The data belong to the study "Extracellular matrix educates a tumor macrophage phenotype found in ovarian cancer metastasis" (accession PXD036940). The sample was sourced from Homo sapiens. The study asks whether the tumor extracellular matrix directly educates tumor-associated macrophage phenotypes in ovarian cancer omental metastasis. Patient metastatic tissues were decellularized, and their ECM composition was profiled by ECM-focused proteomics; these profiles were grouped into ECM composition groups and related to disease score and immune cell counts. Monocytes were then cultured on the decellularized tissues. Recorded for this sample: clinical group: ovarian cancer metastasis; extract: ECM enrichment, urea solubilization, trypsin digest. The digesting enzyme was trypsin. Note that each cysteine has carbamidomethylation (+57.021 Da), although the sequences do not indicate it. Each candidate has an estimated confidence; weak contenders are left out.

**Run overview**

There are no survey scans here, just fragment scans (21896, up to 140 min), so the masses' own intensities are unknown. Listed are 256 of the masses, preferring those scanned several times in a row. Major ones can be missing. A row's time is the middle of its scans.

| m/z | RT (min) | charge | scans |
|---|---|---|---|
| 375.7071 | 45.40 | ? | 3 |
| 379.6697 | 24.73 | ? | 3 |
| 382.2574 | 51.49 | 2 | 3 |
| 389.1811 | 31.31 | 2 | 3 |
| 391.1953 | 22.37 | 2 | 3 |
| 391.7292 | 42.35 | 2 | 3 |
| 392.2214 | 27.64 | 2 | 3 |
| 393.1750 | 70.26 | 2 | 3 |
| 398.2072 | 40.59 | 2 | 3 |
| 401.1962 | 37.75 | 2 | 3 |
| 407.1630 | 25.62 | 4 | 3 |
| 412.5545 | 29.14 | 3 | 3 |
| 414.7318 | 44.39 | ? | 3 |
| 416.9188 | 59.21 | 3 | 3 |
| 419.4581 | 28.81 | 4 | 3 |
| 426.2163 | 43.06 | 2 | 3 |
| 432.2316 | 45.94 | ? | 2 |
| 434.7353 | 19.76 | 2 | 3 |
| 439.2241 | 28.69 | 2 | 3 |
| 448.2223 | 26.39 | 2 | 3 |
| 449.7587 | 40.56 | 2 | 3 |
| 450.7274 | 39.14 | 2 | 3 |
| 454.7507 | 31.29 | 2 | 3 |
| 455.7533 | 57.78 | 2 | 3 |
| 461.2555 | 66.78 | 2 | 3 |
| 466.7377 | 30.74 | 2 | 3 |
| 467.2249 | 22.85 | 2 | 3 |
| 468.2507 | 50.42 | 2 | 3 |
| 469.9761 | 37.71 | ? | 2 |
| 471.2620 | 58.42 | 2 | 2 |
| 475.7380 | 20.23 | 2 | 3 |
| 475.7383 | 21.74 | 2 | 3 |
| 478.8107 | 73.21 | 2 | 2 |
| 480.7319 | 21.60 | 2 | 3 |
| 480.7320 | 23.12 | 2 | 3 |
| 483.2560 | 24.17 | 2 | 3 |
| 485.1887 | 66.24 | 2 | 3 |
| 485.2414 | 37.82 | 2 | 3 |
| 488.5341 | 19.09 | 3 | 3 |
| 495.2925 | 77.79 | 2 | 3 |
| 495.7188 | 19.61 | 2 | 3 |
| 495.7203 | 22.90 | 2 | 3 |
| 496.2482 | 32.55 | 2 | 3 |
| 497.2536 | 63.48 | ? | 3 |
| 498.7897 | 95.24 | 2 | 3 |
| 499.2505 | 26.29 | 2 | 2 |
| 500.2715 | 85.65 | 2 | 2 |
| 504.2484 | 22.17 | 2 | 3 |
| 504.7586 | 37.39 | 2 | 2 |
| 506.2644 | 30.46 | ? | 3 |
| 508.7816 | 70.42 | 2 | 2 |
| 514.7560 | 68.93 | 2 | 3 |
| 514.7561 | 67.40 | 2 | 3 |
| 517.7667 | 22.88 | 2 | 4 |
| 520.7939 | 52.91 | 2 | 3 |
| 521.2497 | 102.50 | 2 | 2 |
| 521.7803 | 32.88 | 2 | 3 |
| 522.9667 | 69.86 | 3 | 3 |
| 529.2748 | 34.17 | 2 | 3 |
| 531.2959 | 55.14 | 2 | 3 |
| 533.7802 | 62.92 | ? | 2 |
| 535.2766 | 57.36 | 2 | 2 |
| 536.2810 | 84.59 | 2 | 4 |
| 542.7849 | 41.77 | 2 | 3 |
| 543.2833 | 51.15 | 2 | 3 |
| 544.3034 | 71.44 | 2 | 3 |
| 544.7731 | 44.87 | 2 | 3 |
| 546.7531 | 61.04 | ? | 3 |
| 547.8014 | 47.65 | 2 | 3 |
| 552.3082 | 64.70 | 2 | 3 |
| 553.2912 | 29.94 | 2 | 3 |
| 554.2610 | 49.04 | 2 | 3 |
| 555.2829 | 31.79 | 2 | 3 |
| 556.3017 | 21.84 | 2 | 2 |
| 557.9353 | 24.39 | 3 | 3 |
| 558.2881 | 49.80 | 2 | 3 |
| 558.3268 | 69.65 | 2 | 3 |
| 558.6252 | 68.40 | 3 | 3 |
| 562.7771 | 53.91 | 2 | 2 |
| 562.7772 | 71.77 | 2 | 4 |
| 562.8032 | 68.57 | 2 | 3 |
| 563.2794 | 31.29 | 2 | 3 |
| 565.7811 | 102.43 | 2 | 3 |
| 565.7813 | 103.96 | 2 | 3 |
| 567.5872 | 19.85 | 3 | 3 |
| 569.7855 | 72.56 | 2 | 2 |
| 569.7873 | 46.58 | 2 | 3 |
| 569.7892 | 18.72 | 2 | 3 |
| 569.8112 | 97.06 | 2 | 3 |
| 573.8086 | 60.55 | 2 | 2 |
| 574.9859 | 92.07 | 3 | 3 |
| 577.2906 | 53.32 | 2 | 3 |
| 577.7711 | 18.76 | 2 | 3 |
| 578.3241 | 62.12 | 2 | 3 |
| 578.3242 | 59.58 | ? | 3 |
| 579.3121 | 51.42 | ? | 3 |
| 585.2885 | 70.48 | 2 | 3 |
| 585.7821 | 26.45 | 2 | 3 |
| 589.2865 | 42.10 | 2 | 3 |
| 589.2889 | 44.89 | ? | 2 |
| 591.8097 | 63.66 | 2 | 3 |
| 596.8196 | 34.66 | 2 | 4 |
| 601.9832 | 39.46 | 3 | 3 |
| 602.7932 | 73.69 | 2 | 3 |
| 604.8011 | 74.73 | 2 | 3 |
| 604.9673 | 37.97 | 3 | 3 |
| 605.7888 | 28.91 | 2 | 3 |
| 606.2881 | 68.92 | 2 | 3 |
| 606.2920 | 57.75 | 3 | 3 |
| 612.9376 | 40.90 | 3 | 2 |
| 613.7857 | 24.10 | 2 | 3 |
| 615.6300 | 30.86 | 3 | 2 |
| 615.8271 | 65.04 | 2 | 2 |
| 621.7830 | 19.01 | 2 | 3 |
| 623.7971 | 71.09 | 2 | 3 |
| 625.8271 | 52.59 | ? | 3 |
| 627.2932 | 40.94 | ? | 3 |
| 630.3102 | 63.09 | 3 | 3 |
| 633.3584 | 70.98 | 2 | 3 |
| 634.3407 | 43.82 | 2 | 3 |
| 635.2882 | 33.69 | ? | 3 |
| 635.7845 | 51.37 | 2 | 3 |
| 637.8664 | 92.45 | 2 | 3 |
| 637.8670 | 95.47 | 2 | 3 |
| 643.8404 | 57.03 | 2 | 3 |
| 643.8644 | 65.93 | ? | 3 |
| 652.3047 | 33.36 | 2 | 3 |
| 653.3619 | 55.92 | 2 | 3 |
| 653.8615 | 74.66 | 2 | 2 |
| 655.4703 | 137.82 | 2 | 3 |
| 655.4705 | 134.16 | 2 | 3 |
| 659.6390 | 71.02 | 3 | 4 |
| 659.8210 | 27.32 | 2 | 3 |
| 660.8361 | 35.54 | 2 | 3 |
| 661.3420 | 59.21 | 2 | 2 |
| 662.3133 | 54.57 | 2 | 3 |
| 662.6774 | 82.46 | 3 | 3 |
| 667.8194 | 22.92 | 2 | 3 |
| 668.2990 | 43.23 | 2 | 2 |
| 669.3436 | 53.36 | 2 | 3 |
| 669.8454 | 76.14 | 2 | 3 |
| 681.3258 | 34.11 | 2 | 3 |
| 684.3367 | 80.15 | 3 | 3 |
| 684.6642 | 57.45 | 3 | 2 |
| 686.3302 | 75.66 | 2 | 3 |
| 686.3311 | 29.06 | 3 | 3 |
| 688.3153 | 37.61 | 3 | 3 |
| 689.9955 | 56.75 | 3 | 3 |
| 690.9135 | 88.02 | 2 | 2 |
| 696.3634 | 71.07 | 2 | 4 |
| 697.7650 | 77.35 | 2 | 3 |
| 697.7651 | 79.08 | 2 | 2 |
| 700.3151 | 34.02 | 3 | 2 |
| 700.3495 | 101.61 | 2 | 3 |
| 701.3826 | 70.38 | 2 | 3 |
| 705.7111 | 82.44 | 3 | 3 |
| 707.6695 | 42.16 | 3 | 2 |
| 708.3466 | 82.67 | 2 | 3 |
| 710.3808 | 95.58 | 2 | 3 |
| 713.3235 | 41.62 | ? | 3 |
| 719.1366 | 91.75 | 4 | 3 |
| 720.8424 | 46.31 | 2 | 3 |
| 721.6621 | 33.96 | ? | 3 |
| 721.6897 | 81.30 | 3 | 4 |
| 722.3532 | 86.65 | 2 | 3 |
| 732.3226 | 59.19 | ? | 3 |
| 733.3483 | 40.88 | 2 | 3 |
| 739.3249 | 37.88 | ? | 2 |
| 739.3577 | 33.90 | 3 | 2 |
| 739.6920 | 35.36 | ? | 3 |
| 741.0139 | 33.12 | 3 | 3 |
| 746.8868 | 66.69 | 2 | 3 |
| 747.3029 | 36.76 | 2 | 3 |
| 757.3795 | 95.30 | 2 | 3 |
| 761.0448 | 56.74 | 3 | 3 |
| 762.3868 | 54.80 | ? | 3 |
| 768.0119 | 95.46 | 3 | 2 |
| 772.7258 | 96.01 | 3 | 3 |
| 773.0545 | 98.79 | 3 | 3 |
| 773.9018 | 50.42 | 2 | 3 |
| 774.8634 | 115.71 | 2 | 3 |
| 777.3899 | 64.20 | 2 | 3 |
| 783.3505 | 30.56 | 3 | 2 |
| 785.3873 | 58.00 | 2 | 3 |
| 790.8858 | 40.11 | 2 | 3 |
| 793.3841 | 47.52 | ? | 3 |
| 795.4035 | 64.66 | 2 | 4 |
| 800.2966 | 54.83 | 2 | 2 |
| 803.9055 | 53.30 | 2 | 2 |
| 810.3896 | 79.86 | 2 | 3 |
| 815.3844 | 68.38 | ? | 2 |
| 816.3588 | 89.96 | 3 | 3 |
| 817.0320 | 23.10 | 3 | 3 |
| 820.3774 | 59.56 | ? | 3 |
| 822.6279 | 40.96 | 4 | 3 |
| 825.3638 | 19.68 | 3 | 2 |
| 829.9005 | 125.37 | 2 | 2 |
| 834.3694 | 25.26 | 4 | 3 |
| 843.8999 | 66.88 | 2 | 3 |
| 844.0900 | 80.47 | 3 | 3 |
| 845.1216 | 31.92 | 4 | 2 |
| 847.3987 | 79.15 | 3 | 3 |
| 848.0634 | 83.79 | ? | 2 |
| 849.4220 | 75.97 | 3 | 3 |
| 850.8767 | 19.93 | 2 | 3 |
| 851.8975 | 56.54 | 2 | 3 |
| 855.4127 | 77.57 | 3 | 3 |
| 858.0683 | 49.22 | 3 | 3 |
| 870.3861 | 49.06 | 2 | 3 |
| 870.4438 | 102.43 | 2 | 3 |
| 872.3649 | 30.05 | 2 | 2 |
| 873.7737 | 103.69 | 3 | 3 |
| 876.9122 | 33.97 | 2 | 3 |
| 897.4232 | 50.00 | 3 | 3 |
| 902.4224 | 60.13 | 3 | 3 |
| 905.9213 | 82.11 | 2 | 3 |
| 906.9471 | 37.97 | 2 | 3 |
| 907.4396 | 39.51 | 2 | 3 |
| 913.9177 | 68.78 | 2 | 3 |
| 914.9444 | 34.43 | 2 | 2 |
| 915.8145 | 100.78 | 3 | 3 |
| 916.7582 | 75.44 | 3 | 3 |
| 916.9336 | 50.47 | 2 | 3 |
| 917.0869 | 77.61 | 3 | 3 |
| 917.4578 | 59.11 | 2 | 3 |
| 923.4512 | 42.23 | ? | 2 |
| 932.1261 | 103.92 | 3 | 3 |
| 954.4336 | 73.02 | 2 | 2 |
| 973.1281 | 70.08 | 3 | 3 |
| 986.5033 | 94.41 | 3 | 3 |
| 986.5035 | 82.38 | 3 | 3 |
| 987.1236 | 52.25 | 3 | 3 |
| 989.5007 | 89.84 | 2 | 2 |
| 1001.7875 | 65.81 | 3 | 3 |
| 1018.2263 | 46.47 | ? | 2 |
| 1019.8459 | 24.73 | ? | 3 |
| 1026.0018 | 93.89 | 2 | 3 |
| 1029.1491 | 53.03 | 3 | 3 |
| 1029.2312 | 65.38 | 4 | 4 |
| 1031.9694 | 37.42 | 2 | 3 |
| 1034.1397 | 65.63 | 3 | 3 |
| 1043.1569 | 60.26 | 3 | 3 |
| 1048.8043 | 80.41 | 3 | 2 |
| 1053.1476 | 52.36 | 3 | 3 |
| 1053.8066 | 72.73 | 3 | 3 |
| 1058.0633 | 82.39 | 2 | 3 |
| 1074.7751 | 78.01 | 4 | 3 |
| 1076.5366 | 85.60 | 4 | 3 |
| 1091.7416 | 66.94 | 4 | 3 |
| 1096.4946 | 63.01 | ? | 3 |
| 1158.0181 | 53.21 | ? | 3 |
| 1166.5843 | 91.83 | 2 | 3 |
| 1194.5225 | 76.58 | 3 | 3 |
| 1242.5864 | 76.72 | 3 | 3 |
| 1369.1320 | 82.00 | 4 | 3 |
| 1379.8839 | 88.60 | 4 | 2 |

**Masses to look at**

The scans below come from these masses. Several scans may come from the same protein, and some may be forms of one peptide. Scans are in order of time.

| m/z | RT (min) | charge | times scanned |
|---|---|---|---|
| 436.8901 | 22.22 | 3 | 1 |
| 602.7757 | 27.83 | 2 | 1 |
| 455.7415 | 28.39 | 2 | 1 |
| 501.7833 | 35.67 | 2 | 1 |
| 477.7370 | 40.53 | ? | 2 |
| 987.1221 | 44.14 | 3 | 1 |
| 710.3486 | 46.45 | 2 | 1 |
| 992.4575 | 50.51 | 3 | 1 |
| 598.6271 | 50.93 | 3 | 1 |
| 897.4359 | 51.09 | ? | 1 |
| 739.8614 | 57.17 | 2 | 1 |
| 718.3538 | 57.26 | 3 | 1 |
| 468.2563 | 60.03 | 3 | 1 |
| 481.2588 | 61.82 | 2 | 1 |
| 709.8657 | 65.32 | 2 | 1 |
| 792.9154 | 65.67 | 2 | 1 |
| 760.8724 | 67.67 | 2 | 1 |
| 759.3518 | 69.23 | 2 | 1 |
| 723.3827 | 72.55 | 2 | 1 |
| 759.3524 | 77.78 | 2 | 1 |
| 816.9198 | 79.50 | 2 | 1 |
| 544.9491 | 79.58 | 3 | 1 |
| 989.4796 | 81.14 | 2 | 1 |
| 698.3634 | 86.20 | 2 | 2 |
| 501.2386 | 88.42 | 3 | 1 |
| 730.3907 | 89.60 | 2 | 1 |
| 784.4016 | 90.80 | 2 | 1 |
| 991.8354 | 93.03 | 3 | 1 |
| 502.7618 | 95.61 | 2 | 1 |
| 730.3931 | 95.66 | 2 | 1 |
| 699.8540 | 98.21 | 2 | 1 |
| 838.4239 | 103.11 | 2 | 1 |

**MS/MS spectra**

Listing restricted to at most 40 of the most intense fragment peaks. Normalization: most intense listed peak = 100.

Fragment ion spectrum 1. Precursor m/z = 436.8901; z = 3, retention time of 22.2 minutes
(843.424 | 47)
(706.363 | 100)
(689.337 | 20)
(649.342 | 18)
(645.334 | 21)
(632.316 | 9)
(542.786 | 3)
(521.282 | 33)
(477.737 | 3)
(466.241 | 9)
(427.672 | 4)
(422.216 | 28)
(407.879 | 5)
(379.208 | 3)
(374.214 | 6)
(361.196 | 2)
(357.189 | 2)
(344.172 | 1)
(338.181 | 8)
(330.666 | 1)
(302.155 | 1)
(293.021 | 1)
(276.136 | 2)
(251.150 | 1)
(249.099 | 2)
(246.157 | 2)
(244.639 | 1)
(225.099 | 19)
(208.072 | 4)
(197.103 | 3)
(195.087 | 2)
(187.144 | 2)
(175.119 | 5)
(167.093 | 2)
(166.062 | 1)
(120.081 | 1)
Leading candidate: SHLQHGQFQAR
Probability: 99%
Protein: Perilipin-4 (PLIN4, Q96Q06)
Fragment ions: 120.08 F immonium; 167.09 HG-CO internal; 175.12 y1; 195.09 HG internal; 197.10 a2; 225.10 b2; 246.16 y2; 251.15 HL internal; 276.14 QF internal; 302.16 b5++; 330.67 b6++; 338.18 b3; 357.19 y3-NH3; 374.21 y3; 379.21 HLQ internal; 407.88 y10+++; 422.22 y7++; 466.24 b4; 477.74 y8-NH3++; 521.28 y4; 542.79 y9++; 632.32 y5-NH3; 649.34 y5; 689.34 y6-NH3; 706.36 y6; 843.42 y7

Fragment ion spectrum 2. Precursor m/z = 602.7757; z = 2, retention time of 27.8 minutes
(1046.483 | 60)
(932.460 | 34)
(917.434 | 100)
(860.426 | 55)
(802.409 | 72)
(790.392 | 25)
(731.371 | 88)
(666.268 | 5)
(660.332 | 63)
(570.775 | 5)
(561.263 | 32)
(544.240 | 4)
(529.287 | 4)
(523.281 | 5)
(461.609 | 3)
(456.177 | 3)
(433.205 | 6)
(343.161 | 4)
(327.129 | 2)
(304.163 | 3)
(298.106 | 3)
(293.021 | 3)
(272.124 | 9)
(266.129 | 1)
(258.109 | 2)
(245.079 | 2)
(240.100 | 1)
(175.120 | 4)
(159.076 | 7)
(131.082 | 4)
Leading candidate: SAEDAAVQEER
Probability: 99%
Protein: Perilipin-4 (PLIN4, Q96Q06)
Fragment ions: 131.08 a2; 159.08 b2; 175.12 y1; 240.10 QE-H2O internal; 245.08 ED internal; 258.11 QE internal; 304.16 y2; 433.21 y3; 456.18 b5-H2O; 544.24 y4-NH3; 561.26 y4; 660.33 y5; 731.37 y6; 802.41 y7; 917.43 y8; 1046.48 y9

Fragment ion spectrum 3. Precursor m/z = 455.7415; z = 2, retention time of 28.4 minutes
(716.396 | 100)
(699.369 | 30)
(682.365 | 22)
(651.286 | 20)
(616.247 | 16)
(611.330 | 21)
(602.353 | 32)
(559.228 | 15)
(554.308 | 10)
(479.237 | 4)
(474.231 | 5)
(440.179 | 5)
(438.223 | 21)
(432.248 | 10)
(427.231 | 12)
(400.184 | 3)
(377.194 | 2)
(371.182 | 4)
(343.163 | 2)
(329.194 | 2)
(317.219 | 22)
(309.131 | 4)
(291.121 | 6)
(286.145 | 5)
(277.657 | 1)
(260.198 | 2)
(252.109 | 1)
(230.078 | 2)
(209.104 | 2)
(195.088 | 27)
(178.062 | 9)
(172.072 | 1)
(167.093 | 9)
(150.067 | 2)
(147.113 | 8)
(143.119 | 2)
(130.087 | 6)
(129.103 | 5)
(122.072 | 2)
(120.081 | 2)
Leading candidate: GHNGLDGLK
Probability: 99%
Protein: Collagen alpha-2(I) chain (COL1A2, P08123)
Fragment ions: 129.10 y1-H2O; 130.09 y1-NH3; 147.11 y1; 167.09 a2; 172.07 NG internal; 195.09 b2; 252.11 HN internal; 260.20 y2; 291.12 b3-H2O; 309.13 b3; 317.22 y3; 343.16 GLDG internal; 400.18 NGLD internal; 427.23 y8++; 432.25 y4; 479.24 b5; 602.35 y6; 651.29 b7; 699.37 y7-NH3; 716.40 y7

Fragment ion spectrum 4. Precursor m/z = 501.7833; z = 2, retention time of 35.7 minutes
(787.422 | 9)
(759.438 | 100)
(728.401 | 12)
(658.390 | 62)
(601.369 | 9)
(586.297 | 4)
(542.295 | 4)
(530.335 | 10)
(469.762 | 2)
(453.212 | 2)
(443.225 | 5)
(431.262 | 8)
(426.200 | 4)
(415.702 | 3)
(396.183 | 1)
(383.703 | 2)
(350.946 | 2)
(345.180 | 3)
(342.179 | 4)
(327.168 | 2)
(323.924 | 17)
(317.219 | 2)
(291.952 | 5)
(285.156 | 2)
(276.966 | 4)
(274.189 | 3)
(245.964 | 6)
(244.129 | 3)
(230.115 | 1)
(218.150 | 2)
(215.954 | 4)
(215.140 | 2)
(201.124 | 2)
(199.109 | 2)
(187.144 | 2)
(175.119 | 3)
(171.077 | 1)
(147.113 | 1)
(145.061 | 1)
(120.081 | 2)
Leading candidate: SGVTGAVNVAK
Probability: 99%
Protein: Perilipin-4 (PLIN4, Q96Q06)
Fragment ions: 145.06 b2; 147.11 y1; 201.12 y2-NH3; 218.15 y2; 230.12 TGA internal; 244.13 b3; 285.16 AVN internal; 317.22 y3; 327.17 b4-H2O; 342.18 GAVN internal; 345.18 b4; 431.26 y4; 530.34 y5; 601.37 y6; 658.39 y7; 759.44 y8

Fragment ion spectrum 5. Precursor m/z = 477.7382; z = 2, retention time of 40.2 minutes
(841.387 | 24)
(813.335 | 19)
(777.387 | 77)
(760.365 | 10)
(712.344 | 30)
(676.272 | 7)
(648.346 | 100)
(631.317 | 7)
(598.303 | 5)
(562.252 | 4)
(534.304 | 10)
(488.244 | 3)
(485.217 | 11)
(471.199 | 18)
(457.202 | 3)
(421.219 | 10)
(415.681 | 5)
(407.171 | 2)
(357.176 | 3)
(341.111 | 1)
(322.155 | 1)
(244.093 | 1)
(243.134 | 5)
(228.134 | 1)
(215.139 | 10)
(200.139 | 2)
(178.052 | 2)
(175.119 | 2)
Leading candidate: IENIYM(ox)R
Probability: 99%
Protein: Long-chain-fatty-acid--CoA ligase 1 (ACSL1, P33121)
Fragment ions: 175.12 y1; 215.14 a2; 243.13 b2; 322.16 y2; 357.18 b3; 421.22 y3-CH4SO; 485.22 y3; 534.30 y4-CH4SO; 598.30 y4; 648.35 y5-CH4SO; 712.34 y5; 777.39 y6-CH4SO; 841.39 y6

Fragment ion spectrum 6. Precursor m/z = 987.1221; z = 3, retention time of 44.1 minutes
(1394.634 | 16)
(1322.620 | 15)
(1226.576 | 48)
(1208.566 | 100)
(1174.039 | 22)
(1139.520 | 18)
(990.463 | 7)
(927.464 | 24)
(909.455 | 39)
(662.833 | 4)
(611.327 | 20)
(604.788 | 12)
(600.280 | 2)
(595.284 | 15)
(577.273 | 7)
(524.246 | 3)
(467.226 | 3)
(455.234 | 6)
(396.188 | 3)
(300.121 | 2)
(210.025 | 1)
Leading candidate: GPP(ox)GAAGAP(ox)GPQGFQGPAGEP(ox)GEP(ox)GQTGPAGAR
Probability: 35%
Protein: Collagen alpha-2(I) chain (COL1A2, P08123), if the peptide is right
Fragment ions: 300.12 GEP(ox) internal; 396.19 b5; 455.23 y10-H2O++; 467.23 b6; 524.25 b7; 577.27 b8-H2O; 595.28 b8; 600.28 P(ox)GPQGF internal; 604.79 y13-H2O++; 611.33 y7-H2O; 909.46 y10-H2O; 927.46 y10; 990.46 b12; 1174.04 y25-H2O++; 1208.57 y13-H2O; 1226.58 y13; 1322.62 b15; 1394.63 y15-H2O

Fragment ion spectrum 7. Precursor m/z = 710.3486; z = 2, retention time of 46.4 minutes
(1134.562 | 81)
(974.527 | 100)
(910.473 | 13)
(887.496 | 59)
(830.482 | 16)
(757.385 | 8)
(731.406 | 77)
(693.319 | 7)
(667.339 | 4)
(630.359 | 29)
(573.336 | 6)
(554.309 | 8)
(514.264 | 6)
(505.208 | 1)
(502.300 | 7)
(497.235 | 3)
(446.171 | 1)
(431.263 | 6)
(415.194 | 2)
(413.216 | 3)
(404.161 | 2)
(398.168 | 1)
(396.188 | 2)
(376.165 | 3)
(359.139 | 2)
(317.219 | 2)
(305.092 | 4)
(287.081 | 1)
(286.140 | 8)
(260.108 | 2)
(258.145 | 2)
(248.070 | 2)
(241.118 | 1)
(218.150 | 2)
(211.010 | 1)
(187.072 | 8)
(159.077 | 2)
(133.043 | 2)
Leading candidate: DAVCSGVTGAANVAK
Probability: 99%
Protein: Perilipin-4 (PLIN4, Q96Q06)
Fragment ions: 133.04 C(cam) immonium; 159.08 a2; 187.07 b2; 218.15 y2; 248.07 CS internal; 258.15 a3; 260.11 VC internal; 286.14 b3; 287.08 CSG-H2O internal; 305.09 CSG internal; 317.22 y3; 404.16 VCSG internal; 431.26 y4; 446.17 b4; 502.30 y5; 573.34 y6; 630.36 y7; 731.41 y8; 830.48 y9; 887.50 y10; 974.53 y11; 1134.56 y12

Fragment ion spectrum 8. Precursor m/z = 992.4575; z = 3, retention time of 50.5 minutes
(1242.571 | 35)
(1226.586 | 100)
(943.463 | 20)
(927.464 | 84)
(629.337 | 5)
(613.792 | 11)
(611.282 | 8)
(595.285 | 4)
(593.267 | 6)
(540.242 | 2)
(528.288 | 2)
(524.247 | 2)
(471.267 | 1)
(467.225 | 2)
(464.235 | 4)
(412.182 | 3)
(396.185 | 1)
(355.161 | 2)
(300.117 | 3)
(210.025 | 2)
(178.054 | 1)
Leading candidate: GP(ox)P(ox)GAAGAP(ox)GPQGFQGPAGEP(ox)GEP(ox)GQTGPAGAR
Probability: 10%
Next best: GPP(ox)GAAGAP(ox)GP(ox)QGFQGPAGEP(ox)GEP(ox)GQTGPAGAR, 10%; GPP(ox)GAAGAP(ox)GPQGFQGP(ox)AGEP(ox)GEP(ox)GQTGPAGAR, 10%
The doubt is over which residue is modified.
Protein: Collagen alpha-2(I) chain (COL1A2, P08123), if the peptide is right
Fragment ions (top candidate): 300.12 GEP(ox) internal; 355.16 P(ox)P(ox)GA internal; 396.19 P(ox)GPQ internal; 412.18 b5; 464.24 y10++; 471.27 y5; 528.29 y6; 540.24 b7; 593.27 b8-H2O; 611.28 b8; 613.79 y13++; 629.34 y7; 927.46 y10; 1226.59 y13

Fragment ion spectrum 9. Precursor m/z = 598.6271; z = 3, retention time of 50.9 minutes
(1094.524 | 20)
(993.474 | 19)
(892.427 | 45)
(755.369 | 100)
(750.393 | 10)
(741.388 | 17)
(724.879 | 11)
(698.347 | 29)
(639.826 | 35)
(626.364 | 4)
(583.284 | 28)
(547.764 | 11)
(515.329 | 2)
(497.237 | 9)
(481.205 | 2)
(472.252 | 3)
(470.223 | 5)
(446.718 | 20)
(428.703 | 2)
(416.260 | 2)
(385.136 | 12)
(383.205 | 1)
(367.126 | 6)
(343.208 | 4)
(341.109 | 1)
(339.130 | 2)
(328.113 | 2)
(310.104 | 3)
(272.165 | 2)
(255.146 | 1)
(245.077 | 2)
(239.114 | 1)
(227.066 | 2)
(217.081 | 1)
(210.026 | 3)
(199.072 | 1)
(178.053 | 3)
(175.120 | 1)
Leading candidate: EDTGLLATTHGPEEAPR
Probability: 99%
Protein: Perilipin-4 (PLIN4, Q96Q06)
Fragment ions: 175.12 y1; 217.08 a2; 227.07 b2-H2O; 239.11 TH internal; 245.08 b2; 255.15 y2-NH3; 328.11 b3-H2O; 343.21 y3; 385.14 b4-H2O; 446.72 y8++; 472.25 y4; 497.24 y9++; 547.76 y10++; 583.28 y11++; 639.83 y12++; 698.35 y6; 724.88 y14++; 755.37 y7; 892.43 y8; 993.47 y9; 1094.52 y10

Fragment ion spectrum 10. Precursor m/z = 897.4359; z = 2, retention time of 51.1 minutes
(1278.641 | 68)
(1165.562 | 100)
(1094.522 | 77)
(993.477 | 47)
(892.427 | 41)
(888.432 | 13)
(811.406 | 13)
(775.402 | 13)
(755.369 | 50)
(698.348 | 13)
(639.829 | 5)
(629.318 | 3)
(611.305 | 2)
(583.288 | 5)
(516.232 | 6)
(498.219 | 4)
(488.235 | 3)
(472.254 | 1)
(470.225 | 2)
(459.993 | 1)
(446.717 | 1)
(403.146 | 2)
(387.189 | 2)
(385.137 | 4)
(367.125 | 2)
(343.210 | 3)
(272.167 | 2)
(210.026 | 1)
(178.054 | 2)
Same neutral mass as scan 9, in a different charge state and at about the same time. Recurring here: that scan's y6, y7, y8, y8++, y9, y10, y11++ and y12++.
Leading candidate: EDTGLLATTHGPEEAPR
Probability: 99%
Protein: Perilipin-4 (PLIN4, Q96Q06)
Fragment ions: 343.21 y3; 385.14 b4-H2O; 387.19 DTGL internal; 403.15 b4; 446.72 y8++; 472.25 y4; 488.24 y9-H2O++; 498.22 b5-H2O; 516.23 b5; 583.29 y11++; 611.31 b6-H2O; 629.32 b6; 639.83 y12++; 698.35 y6; 755.37 y7; 775.40 y15++; 888.43 p-H2O++; 892.43 y8; 993.48 y9; 1094.52 y10; 1165.56 y11; 1278.64 y12

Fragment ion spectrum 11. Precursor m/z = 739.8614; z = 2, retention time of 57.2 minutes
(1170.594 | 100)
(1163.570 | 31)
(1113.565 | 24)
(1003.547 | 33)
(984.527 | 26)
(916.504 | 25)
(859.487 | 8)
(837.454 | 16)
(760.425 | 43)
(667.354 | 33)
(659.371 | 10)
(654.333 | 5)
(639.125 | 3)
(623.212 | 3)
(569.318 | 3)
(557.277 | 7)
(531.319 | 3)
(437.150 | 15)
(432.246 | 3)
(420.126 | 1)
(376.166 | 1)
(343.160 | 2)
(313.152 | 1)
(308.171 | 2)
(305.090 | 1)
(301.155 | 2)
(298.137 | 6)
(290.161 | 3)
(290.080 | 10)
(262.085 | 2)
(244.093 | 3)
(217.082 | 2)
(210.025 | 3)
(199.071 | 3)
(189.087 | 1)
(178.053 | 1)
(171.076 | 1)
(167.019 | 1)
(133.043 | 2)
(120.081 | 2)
Leading candidate: DTVCSGVTGAVN(deam)VAK
Probability: 95%
Protein: Perilipin-4 (PLIN4, Q96Q06)
Fragment ions: 133.04 C(cam) immonium; 189.09 a2; 199.07 b2-H2O; 217.08 b2; 298.14 b3-H2O; 305.09 CSG internal; 343.16 GAVN(deam) internal; 432.25 y4; 531.32 y5; 659.37 y7; 760.43 y8; 859.49 y9; 916.50 y10; 1003.55 y11; 1163.57 y12

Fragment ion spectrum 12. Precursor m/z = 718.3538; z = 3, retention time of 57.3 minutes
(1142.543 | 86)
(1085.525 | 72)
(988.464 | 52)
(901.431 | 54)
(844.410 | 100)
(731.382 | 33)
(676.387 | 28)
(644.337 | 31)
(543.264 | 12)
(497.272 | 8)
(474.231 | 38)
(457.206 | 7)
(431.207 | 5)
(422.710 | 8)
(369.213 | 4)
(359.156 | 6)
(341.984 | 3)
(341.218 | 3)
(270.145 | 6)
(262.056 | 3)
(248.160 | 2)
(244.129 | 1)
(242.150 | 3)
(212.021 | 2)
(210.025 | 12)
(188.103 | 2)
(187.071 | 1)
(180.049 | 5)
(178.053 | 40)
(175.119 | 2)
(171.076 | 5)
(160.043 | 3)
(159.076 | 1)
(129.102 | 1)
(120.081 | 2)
Leading candidate: GEP(ox)GVVGAVGTAGPSGP(ox)SGLP(ox)GER
Probability: 30%
Protein: Collagen alpha-2(I) chain (COL1A2, P08123), if the peptide is right
Fragment ions: 159.08 a2; 171.08 P(ox)G internal; 175.12 y1; 187.07 b2; 270.15 P(ox)GV internal; 369.21 P(ox)GVV internal; 422.71 y8++; 457.21 y4-NH3; 474.23 y4; 497.27 P(ox)GVVGA internal; 543.26 y11++; 644.34 y6; 844.41 y8; 901.43 y9; 988.46 y10; 1085.53 y11; 1142.54 y12

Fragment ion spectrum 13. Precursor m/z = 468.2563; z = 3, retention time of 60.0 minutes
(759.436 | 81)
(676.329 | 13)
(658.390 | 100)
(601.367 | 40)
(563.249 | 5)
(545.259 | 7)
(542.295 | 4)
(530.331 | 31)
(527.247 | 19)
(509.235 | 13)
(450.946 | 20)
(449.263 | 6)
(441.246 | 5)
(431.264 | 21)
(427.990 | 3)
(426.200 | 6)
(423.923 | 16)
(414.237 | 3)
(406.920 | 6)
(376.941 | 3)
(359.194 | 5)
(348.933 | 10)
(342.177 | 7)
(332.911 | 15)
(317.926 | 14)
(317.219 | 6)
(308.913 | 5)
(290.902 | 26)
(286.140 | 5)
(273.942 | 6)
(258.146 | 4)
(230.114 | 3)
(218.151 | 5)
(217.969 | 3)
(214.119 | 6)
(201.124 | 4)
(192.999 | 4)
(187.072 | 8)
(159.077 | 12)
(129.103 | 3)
Leading candidate: DAVTTGVTGAVNVAK
Probability: 98%
Protein: Perilipin-4 (PLIN4, Q96Q06)
Fragment ions: 129.10 y1-H2O; 159.08 a2; 187.07 b2; 201.12 y2-NH3; 214.12 VN internal; 218.15 y2; 230.11 TGA internal; 258.15 a3; 286.14 b3; 317.22 y3; 342.18 GAVN internal; 359.19 VTTG internal; 414.24 y4-NH3; 431.26 y4; 449.26 y10-H2O++; 527.25 b6-H2O; 530.33 y5; 545.26 b6; 601.37 y6; 658.39 y7; 759.44 y8

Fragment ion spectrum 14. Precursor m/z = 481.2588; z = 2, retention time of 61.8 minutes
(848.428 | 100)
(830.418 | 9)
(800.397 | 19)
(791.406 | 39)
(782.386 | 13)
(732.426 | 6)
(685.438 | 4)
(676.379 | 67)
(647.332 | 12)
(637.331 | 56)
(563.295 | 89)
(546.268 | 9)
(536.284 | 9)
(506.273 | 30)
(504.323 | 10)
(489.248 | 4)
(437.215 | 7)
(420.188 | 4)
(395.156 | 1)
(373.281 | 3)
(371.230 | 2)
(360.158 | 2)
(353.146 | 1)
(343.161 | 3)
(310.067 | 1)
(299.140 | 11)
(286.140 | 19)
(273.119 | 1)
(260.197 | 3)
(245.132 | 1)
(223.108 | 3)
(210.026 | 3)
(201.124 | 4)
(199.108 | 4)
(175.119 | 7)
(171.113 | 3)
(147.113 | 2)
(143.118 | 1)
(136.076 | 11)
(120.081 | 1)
Leading candidate: LGDLGPSFR
Probability: 99%
Protein: Perilipin-4 (PLIN4, Q96Q06)
Fragment ions: 120.08 F immonium; 143.12 a2; 171.11 b2; 175.12 y1; 286.14 b3; 343.16 GDLG internal; 489.25 y4-NH3; 506.27 y4; 546.27 y5-NH3; 563.30 y5; 676.38 y6; 791.41 y7; 830.42 y8-H2O; 848.43 y8

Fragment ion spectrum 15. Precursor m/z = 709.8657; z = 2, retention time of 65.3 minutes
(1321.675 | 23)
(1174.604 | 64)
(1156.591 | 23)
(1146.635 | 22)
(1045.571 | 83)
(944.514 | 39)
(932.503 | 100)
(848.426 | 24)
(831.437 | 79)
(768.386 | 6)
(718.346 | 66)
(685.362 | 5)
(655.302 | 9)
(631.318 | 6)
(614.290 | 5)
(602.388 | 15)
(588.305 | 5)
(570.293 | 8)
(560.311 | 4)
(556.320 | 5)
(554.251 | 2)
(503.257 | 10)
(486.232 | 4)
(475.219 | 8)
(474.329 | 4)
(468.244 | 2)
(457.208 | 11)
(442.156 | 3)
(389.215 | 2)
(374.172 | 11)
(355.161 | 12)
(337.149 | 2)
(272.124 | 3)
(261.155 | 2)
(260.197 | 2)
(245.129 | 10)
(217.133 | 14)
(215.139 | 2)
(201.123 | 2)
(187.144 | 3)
Leading candidate: PFETLLSQNQGGK
Probability: 99%
Protein: Glutathione S-transferase P (GSTP1, P09211)
Fragment ions: 187.14 TL-CO internal; 201.12 LS internal; 215.14 TL internal; 217.13 a2; 245.13 b2; 261.16 y3; 374.17 b3; 389.22 y4; 457.21 b4-H2O; 475.22 b4; 486.23 y5-NH3; 503.26 y5; 560.31 a5; 570.29 b5-H2O; 588.31 b5; 614.29 y6-NH3; 631.32 y6; 718.35 y7; 831.44 y8; 944.51 y9; 1045.57 y10; 1156.59 y11-H2O; 1174.60 y11; 1321.68 y12

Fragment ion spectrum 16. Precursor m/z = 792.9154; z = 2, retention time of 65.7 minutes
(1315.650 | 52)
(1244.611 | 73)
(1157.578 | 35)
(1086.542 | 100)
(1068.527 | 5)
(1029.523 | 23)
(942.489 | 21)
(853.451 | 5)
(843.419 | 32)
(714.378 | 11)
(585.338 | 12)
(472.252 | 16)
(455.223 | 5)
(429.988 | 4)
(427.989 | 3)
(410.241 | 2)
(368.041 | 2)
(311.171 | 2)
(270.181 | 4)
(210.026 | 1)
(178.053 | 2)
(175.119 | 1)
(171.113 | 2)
Leading candidate: GIVASAGSVEELPAER
Probability: 99%
Protein: Perilipin-4 (PLIN4, Q96Q06)
Fragment ions: 171.11 b2; 175.12 y1; 270.18 b3; 410.24 b5-H2O; 455.22 y4-NH3; 472.25 y4; 585.34 y5; 714.38 y6; 843.42 y7; 942.49 y8; 1029.52 y9; 1068.53 y10-H2O; 1086.54 y10; 1157.58 y11; 1244.61 y12; 1315.65 y13

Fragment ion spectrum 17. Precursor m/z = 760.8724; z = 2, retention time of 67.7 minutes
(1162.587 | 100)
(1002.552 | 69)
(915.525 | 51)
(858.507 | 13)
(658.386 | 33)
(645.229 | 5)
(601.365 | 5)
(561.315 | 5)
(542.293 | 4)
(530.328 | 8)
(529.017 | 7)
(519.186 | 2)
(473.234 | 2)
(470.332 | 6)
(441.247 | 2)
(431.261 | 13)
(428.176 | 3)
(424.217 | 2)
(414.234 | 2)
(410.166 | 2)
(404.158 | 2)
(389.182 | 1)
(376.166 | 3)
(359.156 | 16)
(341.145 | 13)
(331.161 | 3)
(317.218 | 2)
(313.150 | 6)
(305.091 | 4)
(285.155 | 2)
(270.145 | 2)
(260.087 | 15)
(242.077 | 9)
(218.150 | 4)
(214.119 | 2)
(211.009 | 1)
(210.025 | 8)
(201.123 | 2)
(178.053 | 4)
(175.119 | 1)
Compared with scan 4, the neutral mass is about 518.18 Da heavier. The peaks in common include that scan's y2, y3, y4, y5, y6 and y7.
Leading candidate: (carb)-DTVCSGVTGAVNVAK
Probability: 85%
Protein: Perilipin-4 (PLIN4, Q96Q06)
Fragment ions: 201.12 y2-NH3; 214.12 VN internal; 218.15 y2; 242.08 b2-H2O; 260.09 b2; 285.16 AVN internal; 305.09 CSG internal; 317.22 y3; 331.16 a3; 341.15 b3-H2O; 359.16 b3; 404.16 VCSG internal; 414.23 y4-NH3; 431.26 y4; 519.19 b4; 530.33 y5; 601.37 y6; 645.23 b6-H2O; 658.39 y7; 858.51 y9; 915.53 y10; 1002.55 y11; 1162.59 y12

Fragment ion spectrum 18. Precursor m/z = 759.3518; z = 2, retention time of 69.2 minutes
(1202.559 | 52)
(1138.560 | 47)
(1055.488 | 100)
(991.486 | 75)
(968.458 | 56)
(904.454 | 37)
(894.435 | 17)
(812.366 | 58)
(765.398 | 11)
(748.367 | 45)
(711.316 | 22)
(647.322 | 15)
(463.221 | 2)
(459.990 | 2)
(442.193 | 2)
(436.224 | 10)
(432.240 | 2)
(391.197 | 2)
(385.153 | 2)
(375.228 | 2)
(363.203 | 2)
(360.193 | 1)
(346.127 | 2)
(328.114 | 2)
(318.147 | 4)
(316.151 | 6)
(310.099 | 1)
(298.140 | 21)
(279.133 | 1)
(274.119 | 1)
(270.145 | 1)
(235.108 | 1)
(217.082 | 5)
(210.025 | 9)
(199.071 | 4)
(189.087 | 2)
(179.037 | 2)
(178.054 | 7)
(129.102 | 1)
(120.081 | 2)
Leading candidate: DTVFSGVTGAM(ox)SMAK
Probability: 95%
Protein: Perilipin-4 (PLIN4, Q96Q06)
Fragment ions: 120.08 F immonium; 129.10 y1-H2O; 189.09 a2; 199.07 b2-H2O; 217.08 b2; 235.11 FS internal; 298.14 b3-H2O; 316.15 b3; 391.20 VFSG internal; 436.22 y4; 463.22 b4; 647.32 y7-CH4SO; 711.32 y7; 748.37 y8-CH4SO; 812.37 y8; 904.45 y10-CH4SO; 968.46 y10; 991.49 y11-CH4SO; 1055.49 y11; 1138.56 y12-CH4SO; 1202.56 y12

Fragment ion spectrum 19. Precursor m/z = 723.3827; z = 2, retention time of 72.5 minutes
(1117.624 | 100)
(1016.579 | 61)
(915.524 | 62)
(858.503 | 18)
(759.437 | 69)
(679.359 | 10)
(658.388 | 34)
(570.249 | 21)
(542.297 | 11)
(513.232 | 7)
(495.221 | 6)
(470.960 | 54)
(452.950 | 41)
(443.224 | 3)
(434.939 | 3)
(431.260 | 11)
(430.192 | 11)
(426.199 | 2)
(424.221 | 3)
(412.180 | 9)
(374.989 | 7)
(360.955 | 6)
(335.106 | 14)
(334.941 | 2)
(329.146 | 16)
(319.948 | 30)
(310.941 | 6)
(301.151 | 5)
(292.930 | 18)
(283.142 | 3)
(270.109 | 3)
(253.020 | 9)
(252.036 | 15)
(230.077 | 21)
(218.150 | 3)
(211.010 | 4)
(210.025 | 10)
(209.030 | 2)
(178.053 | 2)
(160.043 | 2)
Against scan 13, the neutral mass is about 43.00 Da heavier. Recurring here: scan 13's y2, y4, y7 and y8. Moved by the same mass: that scan's b2 to 230.08, b3 to 329.15.
Leading candidate: (carb)-DAVTTGVTGAVNVAK
Probability: 80%
Protein: Perilipin-4 (PLIN4, Q96Q06), if the peptide is right
Fragment ions: 218.15 y2; 230.08 b2; 301.15 a3; 329.15 b3; 412.18 b4-H2O; 430.19 b4; 431.26 y4; 513.23 b5-H2O; 570.25 b6-H2O; 658.39 y7; 759.44 y8; 858.50 y9; 915.52 y10; 1016.58 y11; 1117.62 y12

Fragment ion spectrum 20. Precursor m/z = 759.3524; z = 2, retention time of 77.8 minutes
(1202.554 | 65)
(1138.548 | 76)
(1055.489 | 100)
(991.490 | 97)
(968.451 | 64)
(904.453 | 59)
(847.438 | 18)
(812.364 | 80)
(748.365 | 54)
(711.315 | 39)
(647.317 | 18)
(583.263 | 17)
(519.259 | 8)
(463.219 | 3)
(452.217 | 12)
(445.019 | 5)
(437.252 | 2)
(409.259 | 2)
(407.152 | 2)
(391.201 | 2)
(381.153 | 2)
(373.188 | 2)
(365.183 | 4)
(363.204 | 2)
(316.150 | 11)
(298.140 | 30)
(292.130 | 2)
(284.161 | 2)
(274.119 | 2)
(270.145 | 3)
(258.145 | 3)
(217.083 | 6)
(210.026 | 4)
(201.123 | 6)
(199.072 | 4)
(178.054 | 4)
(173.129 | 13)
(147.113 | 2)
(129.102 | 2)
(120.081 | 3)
Same precursor as scan 18, but 9 min later. A modification may sit on another residue here, which would move the fragments between the two sites. Recurring here: that scan's b2, b3, b4, y7, y8, y10, y11 and y12.
Leading candidate: DTVFSGVTGAMSM(ox)AK
Probability: 99%
Protein: Perilipin-4 (PLIN4, Q96Q06)
Fragment ions: 120.08 F immonium; 129.10 y1-H2O; 147.11 y1; 199.07 b2-H2O; 201.12 y2-NH3; 217.08 b2; 258.15 GVT internal; 274.12 FSG-H2O internal; 292.13 FSG internal; 298.14 b3-H2O; 316.15 b3; 365.18 y3; 391.20 VFSG internal; 452.22 y4; 463.22 b4; 519.26 y5-CH4SO; 583.26 y5; 647.32 y7-CH4SO; 711.32 y7; 748.37 y8-CH4SO; 812.36 y8; 847.44 y9-CH4SO; 904.45 y10-CH4SO; 968.45 y10; 991.49 y11-CH4SO; 1055.49 y11; 1202.55 y12

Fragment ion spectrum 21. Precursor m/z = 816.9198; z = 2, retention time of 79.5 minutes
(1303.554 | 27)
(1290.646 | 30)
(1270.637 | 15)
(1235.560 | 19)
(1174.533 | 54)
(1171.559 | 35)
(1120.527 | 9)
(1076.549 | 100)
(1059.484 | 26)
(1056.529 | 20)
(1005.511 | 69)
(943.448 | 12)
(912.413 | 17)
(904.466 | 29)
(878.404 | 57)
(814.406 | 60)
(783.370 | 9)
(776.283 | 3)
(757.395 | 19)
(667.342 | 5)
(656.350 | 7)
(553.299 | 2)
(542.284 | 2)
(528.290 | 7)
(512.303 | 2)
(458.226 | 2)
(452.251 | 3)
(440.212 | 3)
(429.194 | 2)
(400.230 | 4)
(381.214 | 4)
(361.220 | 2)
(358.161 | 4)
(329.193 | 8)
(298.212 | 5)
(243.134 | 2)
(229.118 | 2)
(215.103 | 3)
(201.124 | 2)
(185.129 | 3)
Leading candidate: GLATDVATFTQGAAPGR
Probability: 99%
Protein: Perilipin-4 (PLIN4, Q96Q06)
Fragment ions: 185.13 LA internal; 215.10 DV internal; 329.19 y3; 400.23 y4; 440.21 b5-H2O; 458.23 b5; 528.29 y6; 656.35 y7; 757.40 y8; 904.47 y9; 1005.51 y10; 1076.55 y11; 1290.65 y13

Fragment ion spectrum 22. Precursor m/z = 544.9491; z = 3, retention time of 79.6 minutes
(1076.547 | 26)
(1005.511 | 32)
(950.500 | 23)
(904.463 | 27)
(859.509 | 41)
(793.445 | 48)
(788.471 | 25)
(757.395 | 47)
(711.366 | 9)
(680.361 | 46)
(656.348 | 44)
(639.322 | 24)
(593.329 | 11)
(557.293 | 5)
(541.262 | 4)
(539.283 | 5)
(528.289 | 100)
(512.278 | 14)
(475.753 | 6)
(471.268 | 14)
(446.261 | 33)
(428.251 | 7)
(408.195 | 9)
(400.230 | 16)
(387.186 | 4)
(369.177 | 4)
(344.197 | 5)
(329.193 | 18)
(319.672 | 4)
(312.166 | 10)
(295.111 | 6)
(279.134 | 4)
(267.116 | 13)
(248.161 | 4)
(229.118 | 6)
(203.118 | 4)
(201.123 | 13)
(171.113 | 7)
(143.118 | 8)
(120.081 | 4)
Same neutral mass as scan 21, in a different charge state and at about the same time. Recurring here: scan 21's y3, y4, y6, y7, y8, y9, y10 and y11.
Leading candidate: GLATDVATFTQGAAPGR
Probability: 99%
Protein: Perilipin-4 (PLIN4, Q96Q06)
Fragment ions: 120.08 F immonium; 143.12 a2; 171.11 b2; 312.17 y3-NH3; 329.19 y3; 387.19 ATDV internal; 400.23 y4; 471.27 y5; 528.29 y6; 557.29 b6; 639.32 y7-NH3; 656.35 y7; 711.37 b8-H2O; 757.40 y8; 904.46 y9; 1005.51 y10; 1076.55 y11
Probable co-eluting peptide: M(ox)FLSFPTTK [z=2] - 248.16 y2; 295.11 b2; 408.20 b3; 446.26 y4; 593.33 y5; 680.36 y6; 793.45 y7

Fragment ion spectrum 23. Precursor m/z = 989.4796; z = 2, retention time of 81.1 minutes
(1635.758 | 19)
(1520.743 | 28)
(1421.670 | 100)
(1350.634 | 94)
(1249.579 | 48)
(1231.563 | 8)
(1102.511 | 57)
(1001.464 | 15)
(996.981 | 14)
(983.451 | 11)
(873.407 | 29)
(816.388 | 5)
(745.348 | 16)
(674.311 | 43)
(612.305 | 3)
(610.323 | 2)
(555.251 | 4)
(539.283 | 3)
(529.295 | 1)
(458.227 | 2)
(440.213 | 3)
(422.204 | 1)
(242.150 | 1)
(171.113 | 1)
Compared with scan 22, this peptide measures about 345.12 Da heavier. The peaks in common include that scan's b2. Shifted by that mass: that scan's y3 to 674.31 (y6 here), y4 to 745.35 (y7 here), y5 to 816.39 (y8 here), y6 to 873.41 (y9 here), y7 to 1001.46 (y10 here).
Leading candidate: GLATDVATFTQGAAPGREDT
Probability: 99%
Protein: Perilipin-4 (PLIN4, Q96Q06)
Fragment ions: 171.11 b2; 242.15 b3; 440.21 b5-H2O; 458.23 b5; 539.28 b6-H2O; 555.25 PGRED internal; 610.32 b7-H2O; 674.31 y6; 745.35 y7; 816.39 y8; 873.41 y9; 983.45 y10-H2O; 1001.46 y10; 1102.51 y11; 1231.56 y12-H2O; 1249.58 y12; 1350.63 y13; 1421.67 y14; 1520.74 y15; 1635.76 y16

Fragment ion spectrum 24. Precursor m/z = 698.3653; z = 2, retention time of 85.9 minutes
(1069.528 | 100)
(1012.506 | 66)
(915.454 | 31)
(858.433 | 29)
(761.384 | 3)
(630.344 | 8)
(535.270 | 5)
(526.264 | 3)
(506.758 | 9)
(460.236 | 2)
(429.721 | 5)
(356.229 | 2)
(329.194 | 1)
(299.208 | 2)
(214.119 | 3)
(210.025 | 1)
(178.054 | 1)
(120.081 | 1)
Leading candidate: GVGLGPGPMGLMGPR
Probability: 99%
Protein: Collagen alpha-2(I) chain (COL1A2, P08123)
Fragment ions: 214.12 b3; 329.19 y3; 429.72 y8++; 460.24 y4; 506.76 y10++; 535.27 y11++; 630.34 y6; 761.38 y7; 858.43 y8; 915.45 y9; 1012.51 y10; 1069.53 y11

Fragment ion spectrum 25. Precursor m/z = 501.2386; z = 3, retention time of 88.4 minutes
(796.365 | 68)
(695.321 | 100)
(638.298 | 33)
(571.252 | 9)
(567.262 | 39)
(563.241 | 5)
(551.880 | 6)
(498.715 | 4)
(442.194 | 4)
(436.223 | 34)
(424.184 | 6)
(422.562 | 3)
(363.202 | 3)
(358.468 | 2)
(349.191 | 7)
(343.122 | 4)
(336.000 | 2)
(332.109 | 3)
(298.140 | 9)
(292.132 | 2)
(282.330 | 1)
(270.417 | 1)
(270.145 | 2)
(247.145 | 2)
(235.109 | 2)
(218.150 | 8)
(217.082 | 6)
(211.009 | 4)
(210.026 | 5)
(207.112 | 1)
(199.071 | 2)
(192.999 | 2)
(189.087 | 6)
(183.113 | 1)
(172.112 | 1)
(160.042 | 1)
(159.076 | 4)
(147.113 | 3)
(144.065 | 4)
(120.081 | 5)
Relative to scan 18, the neutral mass is about 16.00 Da lighter. Shared peaks include that scan's b2 and y4. Shifted by that mass: that scan's y7 to 695.32, y8 to 796.37.
Leading candidate: DTVFSGVTGAMSMAK
Probability: 99%
Protein: Perilipin-4 (PLIN4, Q96Q06)
Fragment ions: 120.08 F immonium; 147.11 y1; 159.08 TG internal; 189.09 a2; 199.07 b2-H2O; 207.11 FS-CO internal; 217.08 b2; 218.15 y2; 235.11 FS internal; 247.15 VF internal; 298.14 b3-H2O; 349.19 y3; 436.22 y4; 567.26 y5; 638.30 y6; 695.32 y7; 796.37 y8

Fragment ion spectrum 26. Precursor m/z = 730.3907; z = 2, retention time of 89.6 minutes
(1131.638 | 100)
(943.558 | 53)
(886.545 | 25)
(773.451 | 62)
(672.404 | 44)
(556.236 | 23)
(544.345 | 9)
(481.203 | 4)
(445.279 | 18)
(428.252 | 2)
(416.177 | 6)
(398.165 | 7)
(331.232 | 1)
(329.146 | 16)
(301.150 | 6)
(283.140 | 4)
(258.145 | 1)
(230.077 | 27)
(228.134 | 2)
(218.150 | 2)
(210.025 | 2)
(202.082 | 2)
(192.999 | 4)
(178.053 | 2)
Leading candidate: (carb)-DAVSTGLTGAVNLAK
Probability: 85%
Protein: Perilipin-4 (PLIN4, Q96Q06)
Fragment ions: 202.08 a2; 218.15 y2; 228.13 NL internal; 230.08 b2; 258.15 AVS internal; 301.15 a3; 329.15 b3; 331.23 y3; 398.17 b4-H2O; 416.18 b4; 428.25 y4-NH3; 445.28 y4; 544.35 y5; 556.24 b6-H2O; 672.40 y7; 773.45 y8; 943.56 y10; 1131.64 y12

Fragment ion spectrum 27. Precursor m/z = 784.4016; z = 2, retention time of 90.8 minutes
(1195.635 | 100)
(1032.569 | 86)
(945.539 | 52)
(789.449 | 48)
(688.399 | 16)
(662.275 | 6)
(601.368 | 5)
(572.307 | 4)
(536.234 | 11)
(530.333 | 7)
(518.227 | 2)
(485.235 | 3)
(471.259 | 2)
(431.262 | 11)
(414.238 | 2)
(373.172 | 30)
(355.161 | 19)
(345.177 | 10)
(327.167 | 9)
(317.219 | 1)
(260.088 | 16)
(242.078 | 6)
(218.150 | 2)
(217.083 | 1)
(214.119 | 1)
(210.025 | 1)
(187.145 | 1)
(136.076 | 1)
Leading candidate: (carb)-DTIYSGVTSAVNVAK
Probability: 80%
Protein: Perilipin-4 (PLIN4, Q96Q06), if the peptide is right
Fragment ions: 136.08 Y immonium; 214.12 VN internal; 218.15 y2; 242.08 b2-H2O; 260.09 b2; 317.22 y3; 345.18 a3; 355.16 b3-H2O; 373.17 b3; 414.24 y4-NH3; 431.26 y4; 518.23 b4-H2O; 530.33 y5; 536.23 b4; 601.37 y6; 662.28 b6-H2O; 688.40 y7; 789.45 y8; 945.54 y10; 1032.57 y11; 1195.64 y12

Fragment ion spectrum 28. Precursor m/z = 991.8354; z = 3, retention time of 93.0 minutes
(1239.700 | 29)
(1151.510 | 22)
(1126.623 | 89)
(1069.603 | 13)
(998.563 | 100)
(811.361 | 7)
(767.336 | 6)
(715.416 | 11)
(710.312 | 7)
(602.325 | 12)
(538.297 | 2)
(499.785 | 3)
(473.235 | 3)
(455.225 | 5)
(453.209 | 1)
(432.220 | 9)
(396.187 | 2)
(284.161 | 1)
Leading candidate: GPSGEAGTAGP(ox)P(ox)GTP(ox)GPQGLLGAP(ox)GILGLP(ox)GSR
Probability: 30%
Next best: GPSGEAGTAGPP(ox)GTP(ox)GP(ox)QGLLGAP(ox)GILGLP(ox)GSR, 5%
The doubt is over which residue is modified.
Protein: Collagen alpha-2(I) chain (COL1A2, P08123), if the peptide is right
Fragment ions (top candidate): 284.16 P(ox)GI internal; 396.19 P(ox)GPQ internal; 432.22 y4; 453.21 P(ox)GPQG internal; 499.79 y10++; 602.33 y6; 710.31 b9-H2O; 715.42 y7; 767.34 b10-H2O; 998.56 y10; 1069.60 y11; 1126.62 y12; 1239.70 y13

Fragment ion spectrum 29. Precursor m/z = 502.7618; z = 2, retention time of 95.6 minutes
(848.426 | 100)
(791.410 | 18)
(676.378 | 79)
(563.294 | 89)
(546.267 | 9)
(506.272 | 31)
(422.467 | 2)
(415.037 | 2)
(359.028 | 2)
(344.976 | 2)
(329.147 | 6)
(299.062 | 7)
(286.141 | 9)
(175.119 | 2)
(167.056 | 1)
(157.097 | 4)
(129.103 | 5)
Compared with scan 14, this peptide measures about 43.01 Da heavier. The peaks in common include scan 14's y1, y4, y5, y6, y7 and y8. Moved by the same mass: that scan's b3 to 329.15.
Leading candidate: (carb)-LGDLGPSFR
Probability: 85%
Protein: Perilipin-4 (PLIN4, Q96Q06)
Fragment ions: 129.10 a1; 157.10 b1; 175.12 y1; 286.14 GDL internal; 329.15 b3; 506.27 y4; 546.27 y5-NH3; 563.29 y5; 676.38 y6; 791.41 y7; 848.43 y8

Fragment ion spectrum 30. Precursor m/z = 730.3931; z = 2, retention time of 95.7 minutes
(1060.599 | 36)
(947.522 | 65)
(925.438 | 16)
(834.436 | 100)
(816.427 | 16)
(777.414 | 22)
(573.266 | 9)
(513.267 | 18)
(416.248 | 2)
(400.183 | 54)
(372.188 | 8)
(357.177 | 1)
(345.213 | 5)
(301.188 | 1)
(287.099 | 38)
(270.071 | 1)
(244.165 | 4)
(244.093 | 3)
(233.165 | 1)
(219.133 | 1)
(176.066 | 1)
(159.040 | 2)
Leading candidate: (carb)-DQLLLGPTYATPK
Probability: 85%
Protein: Trifunctional enzyme subunit beta, mitochondrial (HADHB, P55084)
Fragment ions: 159.04 b1; 244.17 y2; 270.07 b2-NH3; 287.10 b2; 345.21 y3; 372.19 a3; 400.18 b3; 416.25 y4; 513.27 b4; 777.41 y7; 816.43 y8-H2O; 834.44 y8; 947.52 y9; 1060.60 y10

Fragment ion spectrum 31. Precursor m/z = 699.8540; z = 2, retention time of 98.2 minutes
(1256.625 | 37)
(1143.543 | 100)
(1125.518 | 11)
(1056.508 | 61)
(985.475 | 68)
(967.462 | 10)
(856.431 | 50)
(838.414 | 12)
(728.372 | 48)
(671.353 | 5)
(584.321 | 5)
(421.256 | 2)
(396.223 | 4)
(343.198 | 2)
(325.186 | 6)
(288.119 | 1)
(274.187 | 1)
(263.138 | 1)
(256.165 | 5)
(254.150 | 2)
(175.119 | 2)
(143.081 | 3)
Leading candidate: (carb)-VLSAEQGSYFVR
Probability: 85%
Protein: Perilipin-4 (PLIN4, Q96Q06)
Fragment ions: 143.08 b1; 175.12 y1; 256.17 b2; 274.19 y2; 288.12 SAE internal; 325.19 b3-H2O; 343.20 b3; 396.22 b4-H2O; 421.26 y3; 584.32 y4; 671.35 y5; 728.37 y6; 838.41 y7-H2O; 856.43 y7; 967.46 y8-H2O; 985.48 y8; 1056.51 y9; 1125.52 b10; 1143.54 y10; 1256.63 y11

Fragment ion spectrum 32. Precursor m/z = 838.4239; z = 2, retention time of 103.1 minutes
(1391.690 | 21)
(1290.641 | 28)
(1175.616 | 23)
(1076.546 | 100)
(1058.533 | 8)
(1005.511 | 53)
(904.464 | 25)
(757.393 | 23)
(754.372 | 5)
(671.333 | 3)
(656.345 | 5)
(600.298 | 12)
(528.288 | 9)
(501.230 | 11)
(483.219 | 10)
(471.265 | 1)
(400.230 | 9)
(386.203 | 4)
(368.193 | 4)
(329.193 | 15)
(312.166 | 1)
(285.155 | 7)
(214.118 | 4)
Against scan 22, the neutral mass is about 43.01 Da heavier. Recurring here: scan 22's y4, y5, y6, y7, y8, y9, y10 and y11. Moved by the same mass: scan 22's b2 to 214.12, b6 to 600.30.
Leading candidate: (carb)-GLATDVATFTQGAAPGR
Probability: 90%
Protein: Perilipin-4 (PLIN4, Q96Q06)
Fragment ions: 214.12 b2; 285.16 b3; 312.17 y3-NH3; 329.19 y3; 368.19 b4-H2O; 386.20 b4; 400.23 y4; 471.27 y5; 483.22 b5-H2O; 501.23 b5; 528.29 y6; 600.30 b6; 656.35 y7; 671.33 b7; 754.37 b8-H2O; 757.39 y8; 904.46 y9; 1005.51 y10; 1058.53 y11-H2O; 1076.55 y11; 1175.62 y12; 1290.64 y13; 1391.69 y14

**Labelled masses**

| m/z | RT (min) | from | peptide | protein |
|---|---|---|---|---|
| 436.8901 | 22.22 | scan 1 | SHLQHGQFQAR | PLIN4 |
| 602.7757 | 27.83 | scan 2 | SAEDAAVQEER | PLIN4 |
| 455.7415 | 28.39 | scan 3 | GHNGLDGLK | COL1A2 |
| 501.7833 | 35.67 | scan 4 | SGVTGAVNVAK | PLIN4 |
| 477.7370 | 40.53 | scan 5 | IENIYM(ox)R | ACSL1 |
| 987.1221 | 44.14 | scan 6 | GPP(ox)GAAGAP(ox)GPQGFQGPAGEP(ox)GEP(ox)GQTGPAGAR (only a guess) | COL1A2, if the peptide is right |
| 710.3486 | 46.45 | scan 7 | DAVCSGVTGAANVAK | PLIN4 |
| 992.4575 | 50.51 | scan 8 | GP(ox)P(ox)GAAGAP(ox)GPQGFQGPAGEP(ox)GEP(ox)GQTGPAGAR (only a guess) | COL1A2, if the peptide is right |
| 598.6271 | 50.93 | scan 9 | EDTGLLATTHGPEEAPR | PLIN4 |
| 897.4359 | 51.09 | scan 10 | EDTGLLATTHGPEEAPR | PLIN4 |
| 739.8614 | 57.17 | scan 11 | DTVCSGVTGAVN(deam)VAK | PLIN4 |
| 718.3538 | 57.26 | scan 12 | GEP(ox)GVVGAVGTAGPSGP(ox)SGLP(ox)GER (only a guess) | COL1A2, if the peptide is right |
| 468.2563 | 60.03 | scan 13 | DAVTTGVTGAVNVAK | PLIN4 |
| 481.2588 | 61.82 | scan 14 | LGDLGPSFR | PLIN4 |
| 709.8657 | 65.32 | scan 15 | PFETLLSQNQGGK | GSTP1 |
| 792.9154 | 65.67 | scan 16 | GIVASAGSVEELPAER | PLIN4 |
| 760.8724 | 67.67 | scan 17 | (carb)-DTVCSGVTGAVNVAK | PLIN4 |
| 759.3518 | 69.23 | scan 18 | DTVFSGVTGAM(ox)SMAK | PLIN4 |
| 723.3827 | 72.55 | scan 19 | (carb)-DAVTTGVTGAVNVAK (uncertain) | PLIN4, if the peptide is right |
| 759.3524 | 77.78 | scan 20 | DTVFSGVTGAMSM(ox)AK | PLIN4 |
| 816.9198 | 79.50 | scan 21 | GLATDVATFTQGAAPGR | PLIN4 |
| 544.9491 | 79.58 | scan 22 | GLATDVATFTQGAAPGR | PLIN4 |
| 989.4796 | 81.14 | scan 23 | GLATDVATFTQGAAPGREDT | PLIN4 |
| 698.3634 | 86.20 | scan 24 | GVGLGPGPMGLMGPR | COL1A2 |
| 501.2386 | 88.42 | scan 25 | DTVFSGVTGAMSMAK | PLIN4 |
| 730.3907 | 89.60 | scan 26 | (carb)-DAVSTGLTGAVNLAK | PLIN4 |
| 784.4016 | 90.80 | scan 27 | (carb)-DTIYSGVTSAVNVAK (uncertain) | PLIN4, if the peptide is right |
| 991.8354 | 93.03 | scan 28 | GPSGEAGTAGP(ox)P(ox)GTP(ox)GPQGLLGAP(ox)GILGLP(ox)GSR (only a guess) | COL1A2, if the peptide is right |
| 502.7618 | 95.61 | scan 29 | (carb)-LGDLGPSFR | PLIN4 |
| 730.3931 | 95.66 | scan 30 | (carb)-DQLLLGPTYATPK | HADHB |
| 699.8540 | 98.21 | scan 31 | (carb)-VLSAEQGSYFVR | PLIN4 |
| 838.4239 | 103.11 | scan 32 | (carb)-GLATDVATFTQGAAPGR | PLIN4 |

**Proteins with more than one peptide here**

- Scans 1, 2, 4, 7, 9, 10, 11, 13, 14, 16, 17, 18, 20, 21, 22, 23, 25, 26, 29, 31 and 32: 14 peptides of Perilipin-4 (PLIN4, Q96Q06). These scans cover residues 797-811, 896-910, 929-943, 962-976, 995-1009, 1115-1148, 1183-1203, 1212-1222, 1255-1265 and 1314-1329 of its 1371 residues. Scans 19 and 27 may belong here too.
- Scans 3 and 24: 2 peptides of Collagen alpha-2(I) chain (COL1A2, P08123). These scans cover residues 85-99 and 181-189 of its 1366 residues. Scans 6, 8, 12 and 28 may belong here too.